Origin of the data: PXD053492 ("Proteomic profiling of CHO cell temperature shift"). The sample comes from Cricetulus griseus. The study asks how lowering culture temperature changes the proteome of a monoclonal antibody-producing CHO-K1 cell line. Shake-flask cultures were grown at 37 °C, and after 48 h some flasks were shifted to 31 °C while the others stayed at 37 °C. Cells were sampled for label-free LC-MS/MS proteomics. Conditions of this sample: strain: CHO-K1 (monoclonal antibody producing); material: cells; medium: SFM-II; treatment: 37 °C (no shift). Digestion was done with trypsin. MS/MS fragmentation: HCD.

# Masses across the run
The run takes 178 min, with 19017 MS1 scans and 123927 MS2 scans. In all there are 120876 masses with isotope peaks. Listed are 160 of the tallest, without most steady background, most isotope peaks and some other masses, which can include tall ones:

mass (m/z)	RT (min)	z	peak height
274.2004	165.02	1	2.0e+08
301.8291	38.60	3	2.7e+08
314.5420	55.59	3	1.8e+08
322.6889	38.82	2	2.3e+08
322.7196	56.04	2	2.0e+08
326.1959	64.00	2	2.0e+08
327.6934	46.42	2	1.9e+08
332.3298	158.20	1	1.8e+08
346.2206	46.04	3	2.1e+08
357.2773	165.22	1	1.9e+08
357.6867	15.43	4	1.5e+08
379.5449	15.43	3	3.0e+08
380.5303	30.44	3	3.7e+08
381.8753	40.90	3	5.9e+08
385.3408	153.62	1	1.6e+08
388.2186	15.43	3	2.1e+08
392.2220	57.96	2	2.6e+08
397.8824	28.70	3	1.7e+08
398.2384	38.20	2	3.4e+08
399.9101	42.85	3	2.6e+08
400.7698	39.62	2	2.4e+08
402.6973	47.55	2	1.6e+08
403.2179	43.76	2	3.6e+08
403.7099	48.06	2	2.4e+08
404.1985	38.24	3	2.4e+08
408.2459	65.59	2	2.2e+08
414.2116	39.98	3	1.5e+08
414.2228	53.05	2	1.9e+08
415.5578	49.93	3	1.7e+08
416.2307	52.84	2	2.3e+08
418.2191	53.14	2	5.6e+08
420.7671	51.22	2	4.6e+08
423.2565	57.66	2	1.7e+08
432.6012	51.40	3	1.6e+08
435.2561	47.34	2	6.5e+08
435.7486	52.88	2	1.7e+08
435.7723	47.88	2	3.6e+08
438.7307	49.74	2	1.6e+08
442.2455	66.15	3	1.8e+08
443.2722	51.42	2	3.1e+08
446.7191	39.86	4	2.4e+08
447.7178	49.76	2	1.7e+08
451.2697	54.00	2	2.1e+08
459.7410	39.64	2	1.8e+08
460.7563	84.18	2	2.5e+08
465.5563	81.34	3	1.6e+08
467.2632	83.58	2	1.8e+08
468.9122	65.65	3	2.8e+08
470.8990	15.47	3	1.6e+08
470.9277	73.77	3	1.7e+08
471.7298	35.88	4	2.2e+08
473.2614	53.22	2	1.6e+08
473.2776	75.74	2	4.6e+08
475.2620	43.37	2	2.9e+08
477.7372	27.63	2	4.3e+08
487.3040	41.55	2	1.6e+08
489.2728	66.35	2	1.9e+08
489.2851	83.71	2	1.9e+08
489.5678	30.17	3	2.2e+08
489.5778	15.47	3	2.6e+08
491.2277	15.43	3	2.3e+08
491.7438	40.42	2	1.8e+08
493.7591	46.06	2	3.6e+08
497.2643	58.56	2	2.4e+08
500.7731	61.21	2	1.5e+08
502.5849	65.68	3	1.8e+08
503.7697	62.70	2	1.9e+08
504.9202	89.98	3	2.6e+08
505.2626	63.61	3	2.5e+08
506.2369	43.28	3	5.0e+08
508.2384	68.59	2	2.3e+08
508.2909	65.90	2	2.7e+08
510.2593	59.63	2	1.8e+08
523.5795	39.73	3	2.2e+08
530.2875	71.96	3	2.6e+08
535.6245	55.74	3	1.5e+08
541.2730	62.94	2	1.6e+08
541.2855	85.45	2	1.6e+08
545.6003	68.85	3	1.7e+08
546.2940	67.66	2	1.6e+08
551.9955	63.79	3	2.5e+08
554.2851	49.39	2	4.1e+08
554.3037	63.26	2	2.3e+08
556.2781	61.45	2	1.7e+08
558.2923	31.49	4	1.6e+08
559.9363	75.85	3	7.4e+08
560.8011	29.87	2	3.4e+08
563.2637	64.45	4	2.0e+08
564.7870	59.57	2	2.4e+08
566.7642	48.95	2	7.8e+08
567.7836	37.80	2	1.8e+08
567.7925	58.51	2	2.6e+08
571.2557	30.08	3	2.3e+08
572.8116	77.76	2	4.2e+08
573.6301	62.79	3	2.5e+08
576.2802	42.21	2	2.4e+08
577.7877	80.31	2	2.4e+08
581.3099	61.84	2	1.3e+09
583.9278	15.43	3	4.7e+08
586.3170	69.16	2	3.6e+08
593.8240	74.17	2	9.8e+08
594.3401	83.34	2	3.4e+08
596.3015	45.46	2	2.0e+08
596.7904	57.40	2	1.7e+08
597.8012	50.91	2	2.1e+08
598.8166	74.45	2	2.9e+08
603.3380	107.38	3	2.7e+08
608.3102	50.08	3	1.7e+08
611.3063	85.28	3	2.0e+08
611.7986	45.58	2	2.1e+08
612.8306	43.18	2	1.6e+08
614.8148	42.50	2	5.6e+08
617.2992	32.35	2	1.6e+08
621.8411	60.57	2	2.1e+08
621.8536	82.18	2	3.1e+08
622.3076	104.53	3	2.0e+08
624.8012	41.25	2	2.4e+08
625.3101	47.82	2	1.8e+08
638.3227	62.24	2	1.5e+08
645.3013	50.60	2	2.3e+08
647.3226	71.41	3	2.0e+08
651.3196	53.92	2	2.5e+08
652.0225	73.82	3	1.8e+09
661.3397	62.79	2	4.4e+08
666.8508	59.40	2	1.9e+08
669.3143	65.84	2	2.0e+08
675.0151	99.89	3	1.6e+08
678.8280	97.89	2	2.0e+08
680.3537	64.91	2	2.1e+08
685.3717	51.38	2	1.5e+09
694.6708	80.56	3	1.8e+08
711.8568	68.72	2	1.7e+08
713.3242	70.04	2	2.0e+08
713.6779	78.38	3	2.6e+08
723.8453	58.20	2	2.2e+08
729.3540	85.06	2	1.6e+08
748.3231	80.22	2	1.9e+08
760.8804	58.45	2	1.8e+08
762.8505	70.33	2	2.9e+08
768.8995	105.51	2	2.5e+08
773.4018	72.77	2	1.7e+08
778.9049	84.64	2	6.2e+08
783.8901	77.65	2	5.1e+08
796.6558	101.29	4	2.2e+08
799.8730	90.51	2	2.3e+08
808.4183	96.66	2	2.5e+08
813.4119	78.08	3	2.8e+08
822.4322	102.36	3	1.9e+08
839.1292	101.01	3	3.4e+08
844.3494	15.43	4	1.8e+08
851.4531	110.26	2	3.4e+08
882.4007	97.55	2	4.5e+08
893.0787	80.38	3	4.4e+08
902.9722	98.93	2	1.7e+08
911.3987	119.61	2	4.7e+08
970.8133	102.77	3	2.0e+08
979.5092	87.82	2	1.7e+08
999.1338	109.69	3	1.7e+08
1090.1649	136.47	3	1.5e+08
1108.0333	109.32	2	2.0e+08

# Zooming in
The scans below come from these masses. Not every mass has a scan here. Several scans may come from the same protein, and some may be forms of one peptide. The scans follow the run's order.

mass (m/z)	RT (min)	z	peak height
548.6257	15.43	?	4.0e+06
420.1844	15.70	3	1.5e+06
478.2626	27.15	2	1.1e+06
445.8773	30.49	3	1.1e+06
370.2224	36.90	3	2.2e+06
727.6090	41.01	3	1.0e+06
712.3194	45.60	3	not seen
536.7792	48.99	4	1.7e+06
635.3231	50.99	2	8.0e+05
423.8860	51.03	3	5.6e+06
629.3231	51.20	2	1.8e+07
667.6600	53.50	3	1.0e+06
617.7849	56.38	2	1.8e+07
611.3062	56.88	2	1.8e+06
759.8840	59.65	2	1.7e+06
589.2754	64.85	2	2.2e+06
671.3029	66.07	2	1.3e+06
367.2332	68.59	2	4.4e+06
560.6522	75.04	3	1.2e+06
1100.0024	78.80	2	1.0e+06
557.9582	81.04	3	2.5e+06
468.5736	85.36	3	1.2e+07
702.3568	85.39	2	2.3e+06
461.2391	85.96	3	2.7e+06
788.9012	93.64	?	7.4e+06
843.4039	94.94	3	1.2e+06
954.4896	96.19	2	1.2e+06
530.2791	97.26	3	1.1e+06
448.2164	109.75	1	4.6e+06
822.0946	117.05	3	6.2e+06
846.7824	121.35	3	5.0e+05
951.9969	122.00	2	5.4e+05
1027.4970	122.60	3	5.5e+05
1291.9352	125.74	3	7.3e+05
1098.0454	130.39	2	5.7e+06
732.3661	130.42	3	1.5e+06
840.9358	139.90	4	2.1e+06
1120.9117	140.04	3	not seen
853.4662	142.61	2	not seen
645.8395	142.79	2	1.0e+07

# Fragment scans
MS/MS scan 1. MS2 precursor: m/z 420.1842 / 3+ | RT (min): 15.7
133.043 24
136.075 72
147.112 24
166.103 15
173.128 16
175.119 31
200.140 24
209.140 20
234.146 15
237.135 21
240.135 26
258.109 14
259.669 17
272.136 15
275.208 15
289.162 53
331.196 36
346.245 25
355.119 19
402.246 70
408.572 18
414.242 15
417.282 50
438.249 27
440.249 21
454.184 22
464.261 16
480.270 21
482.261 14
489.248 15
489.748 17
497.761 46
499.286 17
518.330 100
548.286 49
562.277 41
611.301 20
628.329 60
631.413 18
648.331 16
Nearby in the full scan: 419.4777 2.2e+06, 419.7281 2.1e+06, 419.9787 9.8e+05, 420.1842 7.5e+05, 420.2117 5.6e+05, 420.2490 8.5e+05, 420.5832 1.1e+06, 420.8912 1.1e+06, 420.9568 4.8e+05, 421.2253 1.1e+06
Shortlist:
* GC(+57.02)HVNEC(+57.02)LNR - 99%
Fragment ions: 133.043 [imm. C(cam)], 175.119 [y1], 272.136 [y2-17], 289.162 [y2], 355.119 [b3], 402.246 [y3], 454.184 [b4], 562.277 [y4]
Another precursor seems to contribute: KIEQELTAAKK/3 at m/z 420.25, with 147.112 [y1], 275.208 [y2], 346.245 [y3], 417.282 [y4], 499.286 [b4], 518.330 [y5], 628.329 [b5], 631.413 [y6]

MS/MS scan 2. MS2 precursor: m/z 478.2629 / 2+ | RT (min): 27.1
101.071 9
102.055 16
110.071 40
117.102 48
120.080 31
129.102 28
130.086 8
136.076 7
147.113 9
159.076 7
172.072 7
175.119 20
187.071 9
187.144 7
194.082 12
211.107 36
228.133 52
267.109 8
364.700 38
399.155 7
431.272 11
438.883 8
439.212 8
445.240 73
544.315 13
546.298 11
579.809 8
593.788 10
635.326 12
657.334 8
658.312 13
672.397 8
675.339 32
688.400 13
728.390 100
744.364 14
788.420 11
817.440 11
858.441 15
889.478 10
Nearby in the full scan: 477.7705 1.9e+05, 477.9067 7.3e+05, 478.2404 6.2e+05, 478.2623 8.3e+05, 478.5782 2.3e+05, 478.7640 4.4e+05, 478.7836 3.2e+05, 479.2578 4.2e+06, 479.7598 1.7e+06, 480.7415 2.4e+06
Shortlist:
* VQPSVPNSK - 99%
Fragment ions: 101.071 [imm. Q], 129.102 [y1-18], 130.086 [y1-17], 147.113 [y1], 211.107 [b2-17], 228.133 [b2], 364.700 [y7^2], 445.240 [y4], 728.390 [y7]
Another precursor seems to contribute: VQEGETIEDGAKR/3 at m/z 477.91, with 175.119 [y1], 431.272 [y4], 546.298 [y5], 675.339 [y6], 788.420 [y7], 889.478 [y8]

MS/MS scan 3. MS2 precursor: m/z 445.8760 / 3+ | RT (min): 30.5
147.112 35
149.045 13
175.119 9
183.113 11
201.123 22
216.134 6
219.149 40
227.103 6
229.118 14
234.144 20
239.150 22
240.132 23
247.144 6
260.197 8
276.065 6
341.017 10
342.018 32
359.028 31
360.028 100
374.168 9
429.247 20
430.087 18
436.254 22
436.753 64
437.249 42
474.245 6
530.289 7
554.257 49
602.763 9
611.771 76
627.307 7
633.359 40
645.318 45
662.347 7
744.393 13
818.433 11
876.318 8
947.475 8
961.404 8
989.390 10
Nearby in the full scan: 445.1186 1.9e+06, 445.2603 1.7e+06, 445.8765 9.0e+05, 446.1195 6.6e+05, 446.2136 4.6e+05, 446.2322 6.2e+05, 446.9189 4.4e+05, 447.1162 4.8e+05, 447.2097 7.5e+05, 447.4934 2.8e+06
Shortlist:
* LDC(+57.02)EADREISK - 99%
Fragment ions: 147.112 [y1], 201.123 [a2], 216.134 [y2-18], 229.118 [b2], 234.144 [y2], 474.245 [y8^2], 554.257 [y9^2], 602.763 [y10-18^2], 611.771 [y10^2], 818.433 [y7], 947.475 [y8], 961.404 [a8], 989.390 [b8]

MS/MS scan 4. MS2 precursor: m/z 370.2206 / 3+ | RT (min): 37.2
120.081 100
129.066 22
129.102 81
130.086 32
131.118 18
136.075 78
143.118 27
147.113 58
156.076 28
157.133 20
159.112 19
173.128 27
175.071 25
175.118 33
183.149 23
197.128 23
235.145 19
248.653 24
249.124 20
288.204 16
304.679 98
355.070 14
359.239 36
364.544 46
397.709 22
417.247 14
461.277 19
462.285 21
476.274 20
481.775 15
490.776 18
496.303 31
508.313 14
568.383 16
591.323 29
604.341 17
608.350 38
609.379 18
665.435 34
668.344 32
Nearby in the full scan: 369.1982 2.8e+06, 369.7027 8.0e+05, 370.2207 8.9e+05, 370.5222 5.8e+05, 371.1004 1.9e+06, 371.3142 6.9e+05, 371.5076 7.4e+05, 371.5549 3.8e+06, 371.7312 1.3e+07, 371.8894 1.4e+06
Shortlist:
* KEELLHALR - 99%
Fragment ions: 175.118 [y1], 248.653 [y4^2], 288.204 [y2], 359.239 [y3], 364.544 [parent-17^3], 417.247 [y7-18^2], 481.775 [y8-18^2], 490.776 [y8^2], 496.303 [y4], 609.379 [y5]

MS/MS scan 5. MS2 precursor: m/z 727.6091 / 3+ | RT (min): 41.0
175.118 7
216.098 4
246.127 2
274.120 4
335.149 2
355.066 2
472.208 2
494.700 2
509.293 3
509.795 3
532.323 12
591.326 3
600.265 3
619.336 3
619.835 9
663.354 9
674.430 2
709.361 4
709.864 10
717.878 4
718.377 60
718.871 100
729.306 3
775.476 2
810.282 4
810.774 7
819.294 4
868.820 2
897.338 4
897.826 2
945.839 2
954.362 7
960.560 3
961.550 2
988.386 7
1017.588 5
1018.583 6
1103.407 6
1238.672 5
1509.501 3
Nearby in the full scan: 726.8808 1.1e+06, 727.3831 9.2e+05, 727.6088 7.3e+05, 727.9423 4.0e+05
Shortlist:
* LC(+57.02)NGVQDC(+57.02)MDGSDEGAHC(+57.02)R - 99%
Fragment ions: 175.118 [y1], 246.127 [a2], 274.120 [b2], 335.149 [y2], 472.208 [y3], 494.700 [y9^2], 600.265 [y5], 729.306 [y6], 810.282 [y14-18^2], 810.774 [y14-17^2], 819.294 [y14^2], 868.820 [y15^2], 897.338 [y16^2], 945.839 [y17-17^2], 954.362 [y17^2], 988.386 [y9], 1103.407 [y10], 1509.501 [y13]

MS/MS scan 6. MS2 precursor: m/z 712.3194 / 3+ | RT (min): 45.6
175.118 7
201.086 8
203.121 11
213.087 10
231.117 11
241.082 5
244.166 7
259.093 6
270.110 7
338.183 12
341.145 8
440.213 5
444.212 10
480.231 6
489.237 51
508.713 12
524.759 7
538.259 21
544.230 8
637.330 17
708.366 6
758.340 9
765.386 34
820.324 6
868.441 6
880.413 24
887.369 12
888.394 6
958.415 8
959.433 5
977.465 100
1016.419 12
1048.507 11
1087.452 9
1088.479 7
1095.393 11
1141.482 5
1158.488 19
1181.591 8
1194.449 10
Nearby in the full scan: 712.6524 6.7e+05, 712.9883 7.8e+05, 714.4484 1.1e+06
Shortlist:
* AEKGNEEEEAAPDGAVAEYR - 99%
Fragment ions: 175.118 [y1], 201.086 [b2], 213.087 [PD internal], 241.082 [EE-18 internal], 259.093 [EE internal], 270.110 [PDG internal], 338.183 [y2], 341.145 [APDG internal], 440.213 [PDGAV internal], 480.231 [y9-18^2], 489.237 [y9^2], 508.713 [b9^2], 524.759 [y10^2], 538.259 [y4], 544.230 [b10^2], 637.330 [y5], 708.366 [y6], 765.386 [y7], 880.413 [y8], 887.369 [b8], 959.433 [y18-17^2], 977.465 [y9], 1016.419 [b9], 1048.507 [y10], 1087.452 [b10], 1158.488 [b11]

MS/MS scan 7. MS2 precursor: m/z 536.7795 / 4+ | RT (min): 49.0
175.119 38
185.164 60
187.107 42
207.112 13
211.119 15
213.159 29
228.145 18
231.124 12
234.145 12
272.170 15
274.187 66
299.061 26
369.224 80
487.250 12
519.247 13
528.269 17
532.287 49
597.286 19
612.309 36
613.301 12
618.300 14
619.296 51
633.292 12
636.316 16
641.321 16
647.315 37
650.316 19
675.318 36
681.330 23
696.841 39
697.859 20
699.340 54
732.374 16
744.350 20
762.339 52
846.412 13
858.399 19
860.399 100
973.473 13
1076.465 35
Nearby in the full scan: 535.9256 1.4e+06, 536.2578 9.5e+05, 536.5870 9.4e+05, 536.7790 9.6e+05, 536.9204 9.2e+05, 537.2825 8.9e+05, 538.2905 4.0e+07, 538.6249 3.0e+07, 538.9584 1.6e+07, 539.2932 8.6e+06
Shortlist:
* LQHEAAVQHPTSIIGC(+57.02)QVR - 90%
Fragment ions: 175.119 [y1], 274.187 [y2], 619.296 [y5], 633.292 [b6-17], 641.321 [b12-18^2], 697.859 [b13-18^2], 732.374 [y6]
Another precursor seems to contribute: ARPATDSFDDYPPR/3 at m/z 536.58, with 228.145 [b2], 272.170 [y2], 369.224 [y3], 532.287 [y4], 612.309 [b6], 647.315 [y5], 699.340 [b7], 762.339 [y6], 846.412 [b8], 1076.465 [b10]

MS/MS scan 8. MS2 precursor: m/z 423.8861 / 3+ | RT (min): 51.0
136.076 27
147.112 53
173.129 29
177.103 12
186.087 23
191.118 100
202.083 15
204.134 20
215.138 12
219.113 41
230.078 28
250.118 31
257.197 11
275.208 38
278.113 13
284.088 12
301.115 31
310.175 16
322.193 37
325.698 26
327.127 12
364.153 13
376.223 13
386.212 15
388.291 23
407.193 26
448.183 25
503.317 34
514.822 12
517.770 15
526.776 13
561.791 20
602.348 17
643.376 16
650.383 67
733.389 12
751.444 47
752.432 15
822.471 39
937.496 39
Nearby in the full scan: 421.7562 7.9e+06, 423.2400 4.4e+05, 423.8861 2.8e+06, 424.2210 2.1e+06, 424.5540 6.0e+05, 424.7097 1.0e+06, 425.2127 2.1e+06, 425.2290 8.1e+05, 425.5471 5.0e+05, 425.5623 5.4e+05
Shortlist:
* FANDATFDIKK - 99%
Fragment ions: 147.112 [y1], 186.087 [AN internal], 191.118 [a2], 202.083 [ND-28 internal], 219.113 [b2], 230.078 [ND internal], 257.197 [y2-18], 275.208 [y2], 301.115 [AND internal], 325.698 [y5^2], 364.153 [TFD internal], 376.223 [y6^2], 388.291 [y3], 448.183 [b4], 503.317 [y4], 561.791 [y10^2], 650.383 [y5], 751.444 [y6], 822.471 [y7], 937.496 [y8]

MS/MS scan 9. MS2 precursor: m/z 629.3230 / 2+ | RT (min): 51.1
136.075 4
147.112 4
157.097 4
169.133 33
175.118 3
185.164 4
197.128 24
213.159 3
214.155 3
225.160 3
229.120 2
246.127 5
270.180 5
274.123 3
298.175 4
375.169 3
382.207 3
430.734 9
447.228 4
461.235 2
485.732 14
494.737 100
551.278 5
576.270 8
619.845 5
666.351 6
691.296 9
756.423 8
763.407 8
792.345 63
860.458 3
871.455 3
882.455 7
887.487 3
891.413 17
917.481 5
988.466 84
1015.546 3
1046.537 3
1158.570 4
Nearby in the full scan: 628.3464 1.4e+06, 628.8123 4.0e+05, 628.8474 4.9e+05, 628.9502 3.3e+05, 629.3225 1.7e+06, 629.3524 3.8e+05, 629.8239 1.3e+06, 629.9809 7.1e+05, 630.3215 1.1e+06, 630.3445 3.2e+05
Shortlist:
* VGIPVTDENGTR - 90%
Fragment ions: 157.097 [b2], 169.133 [PV-28 internal], 175.118 [y1], 197.128 [PV internal], 270.180 [b3], 298.175 [PVT internal], 447.228 [y4], 485.732 [y9-18^2], 494.737 [y9^2], 551.278 [y10^2], 576.270 [y5], 691.296 [y6], 792.345 [y7], 891.413 [y8], 988.466 [y9], 1158.570 [y11]

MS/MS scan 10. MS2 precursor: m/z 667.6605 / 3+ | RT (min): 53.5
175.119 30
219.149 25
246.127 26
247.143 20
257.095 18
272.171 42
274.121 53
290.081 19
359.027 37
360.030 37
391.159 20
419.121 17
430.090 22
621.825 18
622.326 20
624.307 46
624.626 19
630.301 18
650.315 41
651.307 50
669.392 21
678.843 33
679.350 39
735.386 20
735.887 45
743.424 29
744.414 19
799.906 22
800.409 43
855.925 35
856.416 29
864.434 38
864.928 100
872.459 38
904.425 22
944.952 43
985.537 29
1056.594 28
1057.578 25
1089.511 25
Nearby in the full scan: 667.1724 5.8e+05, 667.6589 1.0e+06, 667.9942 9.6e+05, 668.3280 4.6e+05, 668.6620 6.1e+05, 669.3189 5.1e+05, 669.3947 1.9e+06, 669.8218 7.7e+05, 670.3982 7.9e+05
Shortlist:
* LC(+57.02)EELNGEALESQQKPR - 99%
Fragment ions: 175.119 [y1], 246.127 [a2], 272.171 [y2], 274.121 [b2], 419.121 [C(+57.02)EE internal], 621.825 [y11^2], 622.326 [y11^2 isotope], 678.843 [y12^2], 679.350 [y12^2 isotope], 735.386 [y13^2], 743.424 [y6], 799.906 [y14^2], 855.925 [y15-17^2], 856.416 [b15-18^2], 864.434 [y15^2], 872.459 [y7], 985.537 [y8], 1056.594 [y9]

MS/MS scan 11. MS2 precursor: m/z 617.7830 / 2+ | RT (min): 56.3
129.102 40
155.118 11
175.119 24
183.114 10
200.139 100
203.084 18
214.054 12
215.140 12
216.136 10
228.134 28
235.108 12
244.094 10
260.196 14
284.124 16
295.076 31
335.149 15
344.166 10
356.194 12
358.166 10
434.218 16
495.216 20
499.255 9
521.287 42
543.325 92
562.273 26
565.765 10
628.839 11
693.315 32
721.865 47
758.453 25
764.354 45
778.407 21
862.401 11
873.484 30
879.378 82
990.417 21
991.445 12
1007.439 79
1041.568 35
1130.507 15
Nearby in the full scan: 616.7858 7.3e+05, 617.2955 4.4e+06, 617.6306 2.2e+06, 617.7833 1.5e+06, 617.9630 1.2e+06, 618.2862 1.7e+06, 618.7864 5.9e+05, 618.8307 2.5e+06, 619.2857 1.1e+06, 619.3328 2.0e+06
Shortlist:
* NLQDAMQVC(+57.02)R - 99%
Fragment ions: 175.119 [y1], 200.139 [a2], 203.084 [AM internal], 228.134 [b2], 244.094 [QD internal], 335.149 [y2], 356.194 [b3], 434.218 [y3], 495.216 [y8-18^2], 562.273 [y4], 693.315 [y5], 764.354 [y6], 879.378 [y7], 990.417 [y8-17], 1007.439 [y8]
Another precursor seems to contribute: M(+15.99)M(+15.99)LGETNPADSKPGTIR/3 at m/z 617.30, with 295.076 [b2], 543.325 [y5], 758.453 [y7], 873.484 [y8], 1041.568 [y10]

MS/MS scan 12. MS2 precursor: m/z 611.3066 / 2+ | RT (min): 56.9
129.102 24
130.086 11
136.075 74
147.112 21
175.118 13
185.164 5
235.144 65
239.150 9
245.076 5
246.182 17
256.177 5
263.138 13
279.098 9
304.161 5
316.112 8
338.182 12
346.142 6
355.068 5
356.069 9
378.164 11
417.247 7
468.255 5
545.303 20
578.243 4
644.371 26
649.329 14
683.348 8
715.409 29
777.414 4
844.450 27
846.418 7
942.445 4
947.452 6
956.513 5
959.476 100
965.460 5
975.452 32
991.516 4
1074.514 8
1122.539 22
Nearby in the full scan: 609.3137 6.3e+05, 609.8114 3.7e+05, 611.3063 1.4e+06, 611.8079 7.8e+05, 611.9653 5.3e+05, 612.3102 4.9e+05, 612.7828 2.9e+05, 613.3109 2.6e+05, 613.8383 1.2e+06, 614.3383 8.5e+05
Shortlist:
* VYDEAVQLER - 99%
Fragment ions: 136.075 [imm. Y], 175.118 [y1], 235.144 [a2], 245.076 [DE internal], 263.138 [b2], 279.098 [YD internal], 304.161 [y2], 316.112 [DEA internal], 378.164 [b3], 417.247 [y3], 545.303 [y4], 578.243 [b5], 644.371 [y5], 715.409 [y6], 844.450 [y7], 942.445 [y8-17], 959.476 [y8], 1122.539 [y9]

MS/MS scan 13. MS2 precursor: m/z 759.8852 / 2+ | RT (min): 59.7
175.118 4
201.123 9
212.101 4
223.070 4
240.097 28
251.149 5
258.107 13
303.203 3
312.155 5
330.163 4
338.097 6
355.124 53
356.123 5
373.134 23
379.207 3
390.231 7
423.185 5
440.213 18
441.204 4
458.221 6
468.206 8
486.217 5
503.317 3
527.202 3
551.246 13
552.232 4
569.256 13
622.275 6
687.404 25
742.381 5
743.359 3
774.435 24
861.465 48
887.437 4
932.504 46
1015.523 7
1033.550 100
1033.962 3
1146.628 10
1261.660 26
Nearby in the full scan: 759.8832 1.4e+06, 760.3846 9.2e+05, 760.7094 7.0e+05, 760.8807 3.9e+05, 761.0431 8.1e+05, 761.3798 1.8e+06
Shortlist:
* EQDITASSPSLSGVK - 99%
Fragment ions: 201.123 [SL internal], 240.097 [b2-18], 258.107 [b2], 303.203 [y3], 312.155 [DIT-18 internal], 330.163 [DIT internal], 355.124 [b3-18], 373.134 [b3], 379.207 [y8-17^2], 390.231 [y4], 458.221 [a4], 468.206 [b4-18], 486.217 [b4], 503.317 [y5], 569.256 [b5-18], 687.404 [y7], 774.435 [y8], 861.465 [y9], 932.504 [y10], 1033.550 [y11], 1146.628 [y12], 1261.660 [y13]

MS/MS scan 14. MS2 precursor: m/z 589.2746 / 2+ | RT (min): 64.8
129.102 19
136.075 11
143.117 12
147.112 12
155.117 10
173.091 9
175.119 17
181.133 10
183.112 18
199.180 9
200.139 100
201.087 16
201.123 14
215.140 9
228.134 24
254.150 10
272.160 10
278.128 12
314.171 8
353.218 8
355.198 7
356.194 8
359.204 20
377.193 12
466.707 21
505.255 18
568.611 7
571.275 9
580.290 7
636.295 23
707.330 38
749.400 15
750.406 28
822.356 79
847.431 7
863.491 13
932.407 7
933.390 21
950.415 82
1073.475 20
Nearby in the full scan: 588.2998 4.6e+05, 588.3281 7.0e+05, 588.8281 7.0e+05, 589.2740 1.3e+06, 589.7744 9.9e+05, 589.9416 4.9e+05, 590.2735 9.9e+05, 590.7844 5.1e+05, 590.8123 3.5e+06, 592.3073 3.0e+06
Against scan 11, the neutral mass is about 57.02 Da lighter. Shared peaks include scan 11's b2, b3 and y1. Shifted by that mass: scan 11's y2 to 278.128, y3 to 377.193, y4 to 505.255, y5 to 636.295, y6 to 707.330.
Shortlist:
* NLQDAMQVCR - 99%
Fragment ions: 175.119 [y1], 200.139 [a2], 228.134 [b2], 278.128 [y2], 356.194 [b3], 377.193 [y3], 466.707 [y8-18^2], 505.255 [y4], 636.295 [y5], 707.330 [y6], 822.356 [y7], 932.407 [y8-18], 933.390 [y8-17], 950.415 [y8]

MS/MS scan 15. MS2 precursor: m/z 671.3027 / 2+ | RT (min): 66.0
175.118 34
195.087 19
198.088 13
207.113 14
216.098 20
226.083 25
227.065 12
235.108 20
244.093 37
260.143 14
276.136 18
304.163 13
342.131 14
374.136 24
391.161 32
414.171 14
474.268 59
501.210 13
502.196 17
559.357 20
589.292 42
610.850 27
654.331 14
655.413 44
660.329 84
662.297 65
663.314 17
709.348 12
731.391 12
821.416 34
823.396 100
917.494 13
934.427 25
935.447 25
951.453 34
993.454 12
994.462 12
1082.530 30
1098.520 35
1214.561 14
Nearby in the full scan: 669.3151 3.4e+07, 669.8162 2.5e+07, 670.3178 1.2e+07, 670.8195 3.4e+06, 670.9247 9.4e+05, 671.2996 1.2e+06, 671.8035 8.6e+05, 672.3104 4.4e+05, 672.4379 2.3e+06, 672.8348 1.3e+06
Shortlist:
* QDFQYADGLER - 99%
Fragment ions: 175.118 [y1], 207.113 [YA-28 internal], 216.098 [a2], 226.083 [b2-18], 227.065 [b2-17], 235.108 [YA internal], 244.093 [b2], 276.136 [FQ internal], 304.163 [y2], 374.136 [b3-17], 391.161 [b3], 474.268 [y4], 501.210 [b4-18], 502.196 [b4-17], 589.292 [y5], 660.329 [y6], 662.297 [parent-18^2], 823.396 [y7], 934.427 [y8-17], 951.453 [y8], 1098.520 [y9]

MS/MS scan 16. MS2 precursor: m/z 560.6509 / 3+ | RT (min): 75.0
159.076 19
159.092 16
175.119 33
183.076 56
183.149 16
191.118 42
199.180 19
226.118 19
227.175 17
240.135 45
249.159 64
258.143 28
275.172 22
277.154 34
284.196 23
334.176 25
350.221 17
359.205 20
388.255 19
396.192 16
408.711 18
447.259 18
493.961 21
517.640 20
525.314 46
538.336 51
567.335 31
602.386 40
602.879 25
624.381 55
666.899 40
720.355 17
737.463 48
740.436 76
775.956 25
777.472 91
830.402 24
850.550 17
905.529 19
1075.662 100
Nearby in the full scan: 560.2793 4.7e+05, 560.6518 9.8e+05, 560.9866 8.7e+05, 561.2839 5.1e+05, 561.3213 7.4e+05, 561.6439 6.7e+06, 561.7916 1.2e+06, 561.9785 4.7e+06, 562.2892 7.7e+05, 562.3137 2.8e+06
Shortlist:
* (+42.01)-SAFEKPQIIVHIQK - 99%
Fragment ions: 183.076 [b2-18], 199.180 [II-28 internal], 226.118 [PQ internal], 227.175 [II internal], 258.143 [y2-17], 275.172 [y2], 350.221 [IVH internal], 388.255 [y3], 493.961 [y12^3], 517.640 [y13^3], 525.314 [y4], 538.336 [y9^2], 602.386 [y10^2], 624.381 [y5], 666.899 [y11^2], 737.463 [y6], 740.436 [y12^2], 775.956 [y13^2], 830.402 [b7], 850.550 [y7], 1075.662 [y9]

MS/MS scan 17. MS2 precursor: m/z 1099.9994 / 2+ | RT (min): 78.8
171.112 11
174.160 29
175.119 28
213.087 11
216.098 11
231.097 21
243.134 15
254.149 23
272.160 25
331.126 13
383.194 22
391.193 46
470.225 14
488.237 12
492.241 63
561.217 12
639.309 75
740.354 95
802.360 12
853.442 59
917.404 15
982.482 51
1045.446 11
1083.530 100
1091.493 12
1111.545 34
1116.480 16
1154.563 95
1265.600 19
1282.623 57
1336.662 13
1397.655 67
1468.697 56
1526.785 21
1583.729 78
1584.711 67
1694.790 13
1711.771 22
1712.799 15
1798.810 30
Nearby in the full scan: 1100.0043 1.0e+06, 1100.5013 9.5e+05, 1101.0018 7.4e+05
Shortlist:
* GLTESQDADQATELTFTSER - 99%
Fragment ions: 171.112 [b2], 175.119 [y1], 213.087 [TE-18 internal], 216.098 [SQ internal], 231.097 [TE internal], 243.134 [EL internal], 254.149 [b3-18], 272.160 [b3], 331.126 [SQD internal], 383.194 [b4-18], 391.193 [y3], 470.225 [b5-18], 488.237 [b5], 492.241 [y4], 639.309 [y5], 740.354 [y6], 802.360 [b8], 853.442 [y7], 982.482 [y8], 1045.446 [b10], 1083.530 [y9], 1091.493 [parent-17^2], 1116.480 [b11], 1154.563 [y10], 1265.600 [y11-17], 1282.623 [y11], 1397.655 [y12], 1468.697 [y13], 1583.729 [y14], 1711.771 [y15], 1798.810 [y16]

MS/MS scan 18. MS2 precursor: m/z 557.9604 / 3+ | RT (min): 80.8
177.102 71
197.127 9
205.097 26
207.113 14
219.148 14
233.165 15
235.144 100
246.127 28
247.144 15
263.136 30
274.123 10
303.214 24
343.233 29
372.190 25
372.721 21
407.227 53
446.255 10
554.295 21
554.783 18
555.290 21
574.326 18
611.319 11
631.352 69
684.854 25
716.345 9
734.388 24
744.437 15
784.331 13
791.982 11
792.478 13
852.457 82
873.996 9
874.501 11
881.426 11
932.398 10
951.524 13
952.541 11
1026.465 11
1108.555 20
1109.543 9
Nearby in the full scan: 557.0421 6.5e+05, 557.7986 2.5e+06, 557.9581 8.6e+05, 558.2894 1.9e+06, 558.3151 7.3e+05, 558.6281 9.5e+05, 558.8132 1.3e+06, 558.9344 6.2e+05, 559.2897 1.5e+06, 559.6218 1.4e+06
Shortlist:
* GFVFITYKEEDPVK - 90%
Fragment ions: 177.102 [a2], 205.097 [b2], 343.233 [y3], 554.783 [y9^2], 611.319 [y10^2], 684.854 [y11^2], 716.345 [y6], 734.388 [y12^2], 1108.555 [y9]
Another precursor seems to contribute: YVANLFPYK/2 at m/z 557.80, with 263.136 [b2], 407.227 [y3], 554.295 [y4], 852.457 [y7], 951.524 [y8]

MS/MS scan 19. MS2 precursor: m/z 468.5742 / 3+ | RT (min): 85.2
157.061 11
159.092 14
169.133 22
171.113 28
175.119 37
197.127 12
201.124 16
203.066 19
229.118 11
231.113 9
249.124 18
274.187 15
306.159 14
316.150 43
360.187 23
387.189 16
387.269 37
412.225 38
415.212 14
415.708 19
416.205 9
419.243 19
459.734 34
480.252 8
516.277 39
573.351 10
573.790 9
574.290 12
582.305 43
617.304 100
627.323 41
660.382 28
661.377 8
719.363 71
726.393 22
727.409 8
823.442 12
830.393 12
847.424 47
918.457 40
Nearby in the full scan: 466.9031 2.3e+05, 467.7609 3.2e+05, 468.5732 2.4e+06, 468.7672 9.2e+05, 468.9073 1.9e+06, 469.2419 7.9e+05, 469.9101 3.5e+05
Shortlist:
* GISDLAQHYLMR - 99%
Fragment ions: 171.113 [b2], 175.119 [y1], 201.124 [IS internal], 203.066 [SD internal], 229.118 [DL internal], 306.159 [y2], 316.150 [ISD internal], 360.187 [y5^2], 387.189 [SDLA internal], 419.243 [y3], 459.734 [y7^2], 516.277 [y8^2], 573.790 [y9^2], 574.290 [y9^2 isotope], 582.305 [y4], 617.304 [y10^2], 719.363 [y5], 830.393 [y6-17], 847.424 [y6], 918.457 [y7]

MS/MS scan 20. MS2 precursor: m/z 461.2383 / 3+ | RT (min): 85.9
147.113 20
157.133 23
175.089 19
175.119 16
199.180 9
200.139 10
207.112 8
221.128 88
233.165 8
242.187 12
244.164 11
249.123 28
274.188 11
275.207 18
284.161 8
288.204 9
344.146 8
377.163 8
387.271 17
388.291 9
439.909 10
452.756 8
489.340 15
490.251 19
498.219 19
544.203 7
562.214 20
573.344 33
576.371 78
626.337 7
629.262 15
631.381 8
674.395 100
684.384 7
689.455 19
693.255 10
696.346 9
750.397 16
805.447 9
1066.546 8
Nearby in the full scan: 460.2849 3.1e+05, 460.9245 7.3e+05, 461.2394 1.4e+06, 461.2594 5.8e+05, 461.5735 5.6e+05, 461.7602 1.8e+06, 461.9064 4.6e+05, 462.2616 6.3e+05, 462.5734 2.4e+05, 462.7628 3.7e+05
Shortlist:
* M(+15.99)ALDDMISTLKK - 60%
* MALDDM(+15.99)ISTLKK - 40%
The doubt is over which residue is modified.
Fragment ions (top candidate): 147.113 [y1], 275.207 [y2], 344.146 [LDD internal], 388.291 [y3], 439.909 [parent-64^3], 489.340 [y4], 498.219 [b5-64], 544.203 [b5-18], 562.214 [b5], 576.371 [y5], 629.262 [b6-64], 689.455 [y6], 693.255 [b6]

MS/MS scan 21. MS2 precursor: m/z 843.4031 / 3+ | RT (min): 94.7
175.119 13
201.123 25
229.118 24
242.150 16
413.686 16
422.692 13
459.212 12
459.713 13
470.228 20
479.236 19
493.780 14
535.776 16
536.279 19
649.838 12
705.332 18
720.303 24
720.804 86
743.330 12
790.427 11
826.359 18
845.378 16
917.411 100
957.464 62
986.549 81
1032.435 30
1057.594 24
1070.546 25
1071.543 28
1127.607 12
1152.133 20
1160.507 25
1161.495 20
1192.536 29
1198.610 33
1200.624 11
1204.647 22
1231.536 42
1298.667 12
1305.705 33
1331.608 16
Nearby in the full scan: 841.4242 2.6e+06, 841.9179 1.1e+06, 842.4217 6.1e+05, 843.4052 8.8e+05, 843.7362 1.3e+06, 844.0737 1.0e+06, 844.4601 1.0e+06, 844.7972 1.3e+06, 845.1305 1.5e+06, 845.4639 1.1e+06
Shortlist:
* NRDVEETLLQVAQDPDC(+57.02)GDVVR - 99%
Fragment ions: 175.119 [y1], 201.123 [VE-28 internal], 229.118 [VE internal], 242.150 [LQ internal], 413.686 [b7-18^2], 422.692 [b7^2], 459.212 [y8^2], 459.713 [y8^2 isotope], 470.228 [b8-18^2], 479.236 [b8^2], 535.776 [b9^2], 536.279 [b9^2 isotope], 705.332 [y6], 743.330 [b6], 826.359 [b7-18], 917.411 [y8], 957.464 [b8], 1032.435 [y9], 1070.546 [b9], 1071.543 [b9 isotope], 1160.507 [y10], 1198.610 [b10], 1231.536 [y11]

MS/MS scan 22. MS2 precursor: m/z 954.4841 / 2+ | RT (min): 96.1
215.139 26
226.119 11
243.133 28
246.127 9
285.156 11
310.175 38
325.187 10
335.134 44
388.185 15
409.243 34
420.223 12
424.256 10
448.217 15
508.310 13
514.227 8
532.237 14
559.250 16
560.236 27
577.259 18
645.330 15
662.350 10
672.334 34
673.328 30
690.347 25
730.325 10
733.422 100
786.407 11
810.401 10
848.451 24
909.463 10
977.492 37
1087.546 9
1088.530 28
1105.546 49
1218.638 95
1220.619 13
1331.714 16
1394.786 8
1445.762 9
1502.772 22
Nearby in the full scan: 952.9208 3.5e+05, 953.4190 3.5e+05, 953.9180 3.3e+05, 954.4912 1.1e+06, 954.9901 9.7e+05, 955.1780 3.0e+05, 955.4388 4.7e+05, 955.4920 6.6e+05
Shortlist:
* ELYGNILQEDPQVVYK - 99%
Fragment ions: 215.139 [a2], 226.119 [PQ internal], 243.133 [b2], 285.156 [GNI internal], 310.175 [y2], 325.187 [PQV internal], 335.134 [YGN internal], 388.185 [b3-18], 409.243 [y3], 424.256 [PQVV internal], 448.217 [LYGN internal], 508.310 [y4], 559.250 [b5-18], 560.236 [b5-17], 577.259 [b5], 662.350 [a6], 672.334 [b6-18], 690.347 [b6], 733.422 [y6], 786.407 [b7-17], 848.451 [y7], 977.492 [y8], 1087.546 [y9-18], 1088.530 [y9-17], 1105.546 [y9], 1218.638 [y10], 1331.714 [y11], 1445.762 [y12], 1502.772 [y13]

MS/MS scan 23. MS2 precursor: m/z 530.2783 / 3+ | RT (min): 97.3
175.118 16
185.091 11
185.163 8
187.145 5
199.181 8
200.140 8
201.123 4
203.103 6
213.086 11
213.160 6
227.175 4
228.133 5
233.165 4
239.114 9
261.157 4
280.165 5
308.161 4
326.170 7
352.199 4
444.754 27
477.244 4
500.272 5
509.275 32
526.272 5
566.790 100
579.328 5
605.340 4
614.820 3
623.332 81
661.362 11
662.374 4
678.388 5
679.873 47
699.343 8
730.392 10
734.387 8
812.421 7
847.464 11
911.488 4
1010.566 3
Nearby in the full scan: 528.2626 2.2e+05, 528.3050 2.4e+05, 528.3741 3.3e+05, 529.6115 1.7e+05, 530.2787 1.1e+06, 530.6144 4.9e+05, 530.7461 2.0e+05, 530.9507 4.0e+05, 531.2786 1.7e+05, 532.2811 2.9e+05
Shortlist:
* ETLLDEARPLFER - 99%
Fragment ions: 175.118 [y1], 199.181 [LL-28 internal], 203.103 [a2], 213.086 [b2-18], 227.175 [LL internal], 233.165 [LF-28 internal], 261.157 [LF internal], 326.170 [b3-18], 444.754 [y7^2], 500.272 [y8-18^2], 509.275 [y8^2], 566.790 [y9^2], 614.820 [y10-17^2], 623.332 [y10^2], 661.362 [y5], 679.873 [y11^2], 699.343 [b12-17^2], 730.392 [y12^2]

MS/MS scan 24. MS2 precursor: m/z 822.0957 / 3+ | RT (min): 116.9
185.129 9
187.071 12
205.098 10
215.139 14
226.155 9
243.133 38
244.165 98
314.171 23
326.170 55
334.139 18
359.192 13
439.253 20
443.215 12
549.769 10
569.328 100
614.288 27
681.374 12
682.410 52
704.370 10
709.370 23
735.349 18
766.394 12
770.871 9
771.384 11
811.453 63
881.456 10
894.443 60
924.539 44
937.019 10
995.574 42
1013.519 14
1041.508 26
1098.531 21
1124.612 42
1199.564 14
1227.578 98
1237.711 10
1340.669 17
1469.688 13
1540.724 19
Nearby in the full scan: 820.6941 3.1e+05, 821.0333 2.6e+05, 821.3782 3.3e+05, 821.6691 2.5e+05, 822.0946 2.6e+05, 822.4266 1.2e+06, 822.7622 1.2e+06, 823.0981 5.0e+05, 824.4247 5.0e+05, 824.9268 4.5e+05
Shortlist:
* IREYFGQFGEIEAIELPIDPK - 99%
Fragment ions: 185.129 [AI internal], 187.071 [GE internal], 205.098 [FG internal], 215.139 [EI-28 internal], 226.155 [y2-18], 243.133 [EI internal], 244.165 [y2], 314.171 [IEA internal], 326.170 [PID internal], 334.139 [FGE internal], 359.192 [y3], 439.253 [LPID internal], 443.215 [EIEA internal], 549.769 [b9^2], 569.328 [y5], 614.288 [b10^2], 681.374 [a5], 682.410 [y6], 709.370 [b5], 735.349 [b12^2], 766.394 [b6], 770.871 [b13^2], 811.453 [y7], 894.443 [b7], 924.539 [y8], 995.574 [y9], 1013.519 [a8], 1041.508 [b8], 1098.531 [b9], 1124.612 [y10], 1227.578 [b10], 1237.711 [y11], 1340.669 [b11], 1469.688 [b12], 1540.724 [b13]

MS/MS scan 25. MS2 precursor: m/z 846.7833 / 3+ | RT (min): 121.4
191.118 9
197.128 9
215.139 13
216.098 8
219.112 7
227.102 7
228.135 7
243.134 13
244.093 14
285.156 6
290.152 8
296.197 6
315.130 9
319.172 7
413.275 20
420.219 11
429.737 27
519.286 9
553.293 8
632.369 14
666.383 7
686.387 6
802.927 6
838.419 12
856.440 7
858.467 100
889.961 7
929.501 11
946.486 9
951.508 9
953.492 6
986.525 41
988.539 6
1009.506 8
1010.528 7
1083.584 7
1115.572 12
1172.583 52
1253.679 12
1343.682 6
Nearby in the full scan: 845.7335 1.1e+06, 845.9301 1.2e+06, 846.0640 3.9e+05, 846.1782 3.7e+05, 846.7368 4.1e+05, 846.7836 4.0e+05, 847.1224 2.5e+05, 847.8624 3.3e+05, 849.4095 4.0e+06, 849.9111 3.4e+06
Shortlist:
* EIINTIDGIGGLGIGEGAPEIVTGSR - 99%
Fragment ions: 215.139 [a2], 216.098 [NT internal], 227.102 [PE internal], 228.135 [IN internal], 243.134 [b2], 244.093 [GEG internal], 285.156 [GIGG internal], 315.130 [GEGA internal], 319.172 [y3], 420.219 [y4], 429.737 [y8^2], 519.286 [y5], 553.293 [b5-18], 632.369 [y6], 666.383 [b6-18], 838.419 [b8-18], 856.440 [b8], 858.467 [y8], 929.501 [y9], 951.508 [b9-18], 986.525 [y10], 1009.506 [b10-17], 1115.572 [y11], 1172.583 [y12], 1253.679 [b13]

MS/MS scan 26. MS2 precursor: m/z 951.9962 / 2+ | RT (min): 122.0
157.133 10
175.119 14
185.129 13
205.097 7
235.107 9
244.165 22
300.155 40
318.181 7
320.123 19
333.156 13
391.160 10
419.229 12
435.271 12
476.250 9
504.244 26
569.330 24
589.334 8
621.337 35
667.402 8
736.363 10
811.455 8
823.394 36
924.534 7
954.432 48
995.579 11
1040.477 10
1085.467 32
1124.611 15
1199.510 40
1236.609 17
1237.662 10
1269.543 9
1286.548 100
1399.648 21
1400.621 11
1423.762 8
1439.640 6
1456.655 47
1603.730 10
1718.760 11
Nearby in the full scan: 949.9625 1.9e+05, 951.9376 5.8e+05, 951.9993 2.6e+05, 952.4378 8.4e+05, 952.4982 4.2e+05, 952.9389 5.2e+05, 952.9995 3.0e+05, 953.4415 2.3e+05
Relative to scan 24, the neutral mass is about 561.29 Da lighter. The peaks in common include that scan's y2, y5, y7, y8, y9 and y10. Moved by the same mass: scan 24's b7 to 333.156 (b3 here).
Shortlist:
* FGQFGEIEAIELPIDPK - 99%
Fragment ions: 205.097 [b2], 244.165 [y2], 333.156 [b3], 569.330 [y5], 811.455 [y7], 924.534 [y8], 995.579 [y9], 1124.611 [y10], 1423.762 [y13]

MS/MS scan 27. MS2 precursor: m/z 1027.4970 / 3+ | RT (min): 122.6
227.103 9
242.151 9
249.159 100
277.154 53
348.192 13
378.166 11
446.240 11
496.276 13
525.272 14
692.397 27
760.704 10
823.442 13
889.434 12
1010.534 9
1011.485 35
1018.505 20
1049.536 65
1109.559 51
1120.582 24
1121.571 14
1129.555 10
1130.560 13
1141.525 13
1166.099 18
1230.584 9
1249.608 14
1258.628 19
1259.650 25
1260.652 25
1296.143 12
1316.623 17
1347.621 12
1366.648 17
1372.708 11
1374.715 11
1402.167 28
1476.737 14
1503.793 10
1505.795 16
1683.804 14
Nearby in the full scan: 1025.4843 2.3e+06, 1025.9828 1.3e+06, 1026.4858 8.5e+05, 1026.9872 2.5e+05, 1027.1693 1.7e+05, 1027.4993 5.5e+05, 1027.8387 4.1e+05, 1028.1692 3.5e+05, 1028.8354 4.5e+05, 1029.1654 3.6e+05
Shortlist:
* YLATGDFDGNLHIWNLEAPEMPVYSVK selected as M+1 - 80%
* YLATGDFDGN(+0.98)LHIWNLEAPEMPVYSVK - 10%
A deamidated peptide is hard to tell from a heavier isotope of the unmodified one.
Fragment ions (top candidate): 227.103 [PE internal], 249.159 [a2], 277.154 [b2], 348.192 [b3], 496.276 [y4], 525.272 [y9^2], 692.397 [y6], 823.442 [y7], 1049.536 [y9], 1120.582 [y10], 1249.608 [y11], 1366.648 [y24^2], 1402.167 [y25^2], 1476.737 [y13]

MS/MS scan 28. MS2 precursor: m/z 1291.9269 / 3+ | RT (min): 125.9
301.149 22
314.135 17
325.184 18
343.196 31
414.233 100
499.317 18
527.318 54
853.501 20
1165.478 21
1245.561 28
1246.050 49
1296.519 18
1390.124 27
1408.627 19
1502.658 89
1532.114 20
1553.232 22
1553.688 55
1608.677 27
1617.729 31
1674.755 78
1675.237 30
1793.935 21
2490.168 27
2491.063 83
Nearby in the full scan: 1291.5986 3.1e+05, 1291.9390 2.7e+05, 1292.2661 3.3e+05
Shortlist:
* LTQAIIETPESTVPEAEVEDDEGWMSHVLQ(+0.98)FEDK - 40%
Fragment ions: 301.149 [TQA internal], 314.135 [PES internal], 325.184 [b3-18], 343.196 [b3], 414.233 [b4], 527.318 [b5], 1246.050 [y21^2], 1502.658 [y26^2], 1608.677 [y28-18^2], 1617.729 [y28^2], 2491.063 [y21]

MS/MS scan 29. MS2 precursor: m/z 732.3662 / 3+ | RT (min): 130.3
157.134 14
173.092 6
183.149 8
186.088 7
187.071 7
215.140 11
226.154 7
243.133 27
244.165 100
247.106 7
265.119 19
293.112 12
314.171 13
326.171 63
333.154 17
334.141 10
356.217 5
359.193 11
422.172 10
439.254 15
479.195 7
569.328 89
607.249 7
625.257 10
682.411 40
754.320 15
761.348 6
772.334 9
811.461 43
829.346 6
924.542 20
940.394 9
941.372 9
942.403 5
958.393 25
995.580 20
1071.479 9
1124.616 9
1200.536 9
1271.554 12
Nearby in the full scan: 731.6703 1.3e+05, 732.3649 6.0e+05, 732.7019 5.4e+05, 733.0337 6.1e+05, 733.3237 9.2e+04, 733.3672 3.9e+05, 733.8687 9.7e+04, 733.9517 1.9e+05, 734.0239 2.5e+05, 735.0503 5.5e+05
Compared with scan 24, the neutral mass is about 269.19 Da lighter. Shared peaks include that scan's y2, y3, y5, y6, y7, y8, y9 and y10. Moved by the same mass: that scan's b7 to 625.257 (b5 here), b8 to 772.334 (b6 here), b9 to 829.346 (b7 here), b10 to 958.393 (b8 here), b11 to 1071.479 (b9 here).
Shortlist:
* EYFGQFGEIEAIELPIDPK - 99%
Fragment ions: 186.088 [GQ internal], 187.071 [GE internal], 215.140 [EI-28 internal], 226.154 [y2-18], 243.133 [EI internal], 244.165 [y2], 265.119 [a2], 293.112 [b2], 314.171 [IEA internal], 326.171 [PID internal], 333.154 [FGQ internal], 334.141 [FGE internal], 356.217 [IEL internal], 359.193 [y3], 422.172 [b3-18], 439.254 [LPID internal], 479.195 [b4-18], 569.328 [y5], 607.249 [b5-18], 625.257 [b5], 682.411 [y6], 754.320 [b6-18], 772.334 [b6], 811.461 [y7], 829.346 [b7], 924.542 [y8], 940.394 [b8-18], 941.372 [b8-17], 958.393 [b8], 995.580 [y9], 1071.479 [b9], 1124.616 [y10], 1200.536 [b10], 1271.554 [b11]

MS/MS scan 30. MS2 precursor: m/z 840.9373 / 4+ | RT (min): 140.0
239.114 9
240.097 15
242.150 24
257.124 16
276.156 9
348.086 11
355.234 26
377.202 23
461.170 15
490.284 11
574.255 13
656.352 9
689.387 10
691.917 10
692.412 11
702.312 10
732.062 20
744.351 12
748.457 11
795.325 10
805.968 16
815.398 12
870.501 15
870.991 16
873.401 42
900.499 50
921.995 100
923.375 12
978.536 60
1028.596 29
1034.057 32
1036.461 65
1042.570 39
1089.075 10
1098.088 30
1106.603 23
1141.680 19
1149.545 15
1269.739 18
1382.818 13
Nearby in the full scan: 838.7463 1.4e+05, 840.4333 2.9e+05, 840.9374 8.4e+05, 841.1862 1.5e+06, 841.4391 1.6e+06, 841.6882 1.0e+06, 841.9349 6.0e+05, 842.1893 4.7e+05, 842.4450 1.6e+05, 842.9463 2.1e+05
Shortlist:
* ILQMEEEYIQQLCEDIIQLKPDVVITEK - 99%
Fragment ions: 242.150 [LQ internal], 257.124 [QQ internal], 276.156 [y2], 348.086 [CED internal], 355.234 [b3], 377.202 [y3], 461.170 [LCED internal], 490.284 [y4], 691.917 [y12^2], 744.351 [b6], 748.457 [y13^2], 805.968 [y14^2], 870.501 [y15^2], 873.401 [b7], 900.499 [y8], 921.995 [y16^2], 978.536 [y17^2], 1028.596 [y9], 1034.057 [y18-17^2], 1036.461 [b8], 1042.570 [y18^2], 1098.088 [y19-17^2], 1106.603 [y19^2], 1141.680 [y10], 1149.545 [b9], 1269.739 [y11], 1382.818 [y12]

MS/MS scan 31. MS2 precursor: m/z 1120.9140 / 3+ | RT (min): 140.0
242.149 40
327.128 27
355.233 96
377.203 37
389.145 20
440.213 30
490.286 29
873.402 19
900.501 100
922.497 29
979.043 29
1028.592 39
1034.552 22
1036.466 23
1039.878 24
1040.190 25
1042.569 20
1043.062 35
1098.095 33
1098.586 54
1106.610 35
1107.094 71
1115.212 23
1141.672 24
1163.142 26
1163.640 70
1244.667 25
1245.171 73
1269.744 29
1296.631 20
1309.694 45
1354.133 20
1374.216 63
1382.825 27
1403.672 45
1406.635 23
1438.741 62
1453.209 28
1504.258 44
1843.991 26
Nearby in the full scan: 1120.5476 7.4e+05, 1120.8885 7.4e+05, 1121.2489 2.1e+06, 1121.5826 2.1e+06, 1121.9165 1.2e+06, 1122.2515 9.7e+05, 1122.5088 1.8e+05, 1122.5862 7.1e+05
Same neutral mass as scan 30, at another charge and at about the same time. Recurring here: that scan's y4, y8, y9, y10, y11, y12, y18^2 and y19^2.
Shortlist:
* ILQMEEEYIQQLCEDIIQLKPDVVITEK - 90%
Fragment ions: 355.233 [b3], 377.203 [y3], 490.286 [y4], 873.402 [b7], 900.501 [y8], 1028.592 [y9], 1036.466 [b8], 1042.569 [y18^2], 1043.062 [y18^2 isotope], 1098.095 [y19-17^2], 1106.610 [y19^2], 1141.672 [y10], 1163.142 [y20^2], 1163.640 [y20^2 isotope], 1244.667 [y21^2], 1269.744 [y11], 1382.825 [y12]

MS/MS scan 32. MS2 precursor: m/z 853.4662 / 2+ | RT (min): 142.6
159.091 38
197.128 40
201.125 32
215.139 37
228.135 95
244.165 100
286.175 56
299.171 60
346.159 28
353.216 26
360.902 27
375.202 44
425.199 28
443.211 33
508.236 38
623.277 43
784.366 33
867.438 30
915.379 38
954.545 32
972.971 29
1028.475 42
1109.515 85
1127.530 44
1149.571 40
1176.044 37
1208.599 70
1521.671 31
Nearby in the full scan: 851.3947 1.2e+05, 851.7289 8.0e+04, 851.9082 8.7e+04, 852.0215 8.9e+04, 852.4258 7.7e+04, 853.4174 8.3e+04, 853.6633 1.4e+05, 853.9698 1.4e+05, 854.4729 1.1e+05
Shortlist: no peptide assigned

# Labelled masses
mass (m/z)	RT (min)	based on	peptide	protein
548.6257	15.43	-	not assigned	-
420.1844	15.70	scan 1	GC(+57.02)HVNEC(+57.02)LNR	Lrp1
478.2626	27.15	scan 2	VQPSVPNSK	Clint1
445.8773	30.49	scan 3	LDC(+57.02)EADREISK	Ras-related protein Rab-12 (A0A8C2LNY1)
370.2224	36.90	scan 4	KEELLHALR	Exonuclease 3'-5' domain-containing protein 2 (A0A8C2MUH5)
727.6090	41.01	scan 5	LC(+57.02)NGVQDC(+57.02)MDGSDEGAHC(+57.02)R	Lrp1
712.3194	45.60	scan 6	AEKGNEEEEAAPDGAVAEYR	Cwc27
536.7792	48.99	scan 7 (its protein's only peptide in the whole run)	LQHEAAVQHPTSIIGC(+57.02)QVR	B3gntl1 (rests on one peptide)
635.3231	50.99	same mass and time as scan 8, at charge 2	FANDATFDIKK	Pdha1
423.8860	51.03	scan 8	FANDATFDIKK	Pdha1
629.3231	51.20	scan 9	VGIPVTDENGTR	Sideroflexin-1 (A0A061ICT4)
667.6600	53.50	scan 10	LC(+57.02)EELNGEALESQQKPR	Exonuclease 3'-5' domain-containing protein 2 (A0A8C2MUH5)
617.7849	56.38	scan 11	NLQDAMQVC(+57.02)R	Cct3
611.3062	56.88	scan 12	VYDEAVQLER	Lrp1
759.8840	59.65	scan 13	EQDITASSPSLSGVK	DNA primase large subunit (G3HZP7)
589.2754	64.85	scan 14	NLQDAMQVCR	Cct3
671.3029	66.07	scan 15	QDFQYADGLER	Dohh
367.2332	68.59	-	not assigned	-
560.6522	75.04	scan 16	(+42.01)-SAFEKPQIIVHIQK	Dnaaf10
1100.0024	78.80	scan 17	GLTESQDADQATELTFTSER	18S rRNA (guanine-N(7))-methyltransferase (G3HA07)
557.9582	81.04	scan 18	GFVFITYKEEDPVK	Hnrnpab
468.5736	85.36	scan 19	GISDLAQHYLMR	Cct3
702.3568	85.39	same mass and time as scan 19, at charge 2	GISDLAQHYLMR	Cct3
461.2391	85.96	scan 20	M(+15.99)ALDDMISTLKK (site uncertain)	Cct3
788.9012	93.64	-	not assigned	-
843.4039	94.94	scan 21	NRDVEETLLQVAQDPDC(+57.02)GDVVR	Tamm41
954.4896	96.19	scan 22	ELYGNILQEDPQVVYK	Tamm41
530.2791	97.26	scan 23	ETLLDEARPLFER	Dohh
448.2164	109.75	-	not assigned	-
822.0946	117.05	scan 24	IREYFGQFGEIEAIELPIDPK	Hnrnpab
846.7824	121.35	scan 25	EIINTIDGIGGLGIGEGAPEIVTGSR	Dnaaf10
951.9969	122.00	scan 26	FGQFGEIEAIELPIDPK	Hnrnpab
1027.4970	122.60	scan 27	YLATGDFDGNLHIWNLEAPEMPVYSVK selected as M+1 (uncertain)	Dnaaf10
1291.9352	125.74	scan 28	LTQAIIETPESTVPEAEVEDDEGWMSHVLQ(+0.98)FEDK (only a guess)	Cwc27, if the peptide is right
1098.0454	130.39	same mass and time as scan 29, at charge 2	EYFGQFGEIEAIELPIDPK	Hnrnpab
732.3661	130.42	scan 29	EYFGQFGEIEAIELPIDPK	Hnrnpab
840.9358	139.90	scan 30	ILQMEEEYIQQLCEDIIQLKPDVVITEK	Cct3
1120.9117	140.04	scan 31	ILQMEEEYIQQLCEDIIQLKPDVVITEK	Cct3
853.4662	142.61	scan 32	not assigned	-
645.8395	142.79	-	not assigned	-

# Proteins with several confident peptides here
- Scans 1, 5 and 12: 3 peptides of Prolow-density lipoprotein receptor-related protein 1 (Lrp1, A0A8C2LX46). These scans cover residues 92-110, 1835-1844 and 2938-2947 of its 4544 residues.
- Scans 4 and 10: 2 peptides of Exonuclease 3'-5' domain-containing protein 2 (A0A8C2MUH5). These scans cover residues 332-348 and 552-560 of its 653 residues.
- Scans 11, 14, 19, 20, 30 and 31: 4 peptides of T-complex protein 1 subunit gamma (Cct3, G3HG83). These scans cover residues 128-139, 267-306 and 390-399 of its 545 residues.
- Scans 15 and 23: 2 peptides of Deoxyhypusine hydroxylase (Dohh, A0A3L7HHJ9). These scans cover residues 164-176 and 287-297 of its 302 residues.
- Scans 16, 25 and 27: 3 peptides of Dynein axonemal assembly factor 10 (Dnaaf10, G3HEG2). These scans cover residues 2-15, 82-108 and 112-137 of its 357 residues.
- Scans 18, 24, 26 and 29: 4 peptides of Heterogeneous nuclear ribonucleoprotein A/B (Hnrnpab, A0A8C2LKX7). These scans cover residues 175-195 and 201-214 of its 334 residues.
- Scans 21 and 22: 2 peptides of Phosphatidate cytidylyltransferase, mitochondrial (Tamm41, G3HVG5). These scans cover residues 214-229 and 269-290 of its 337 residues.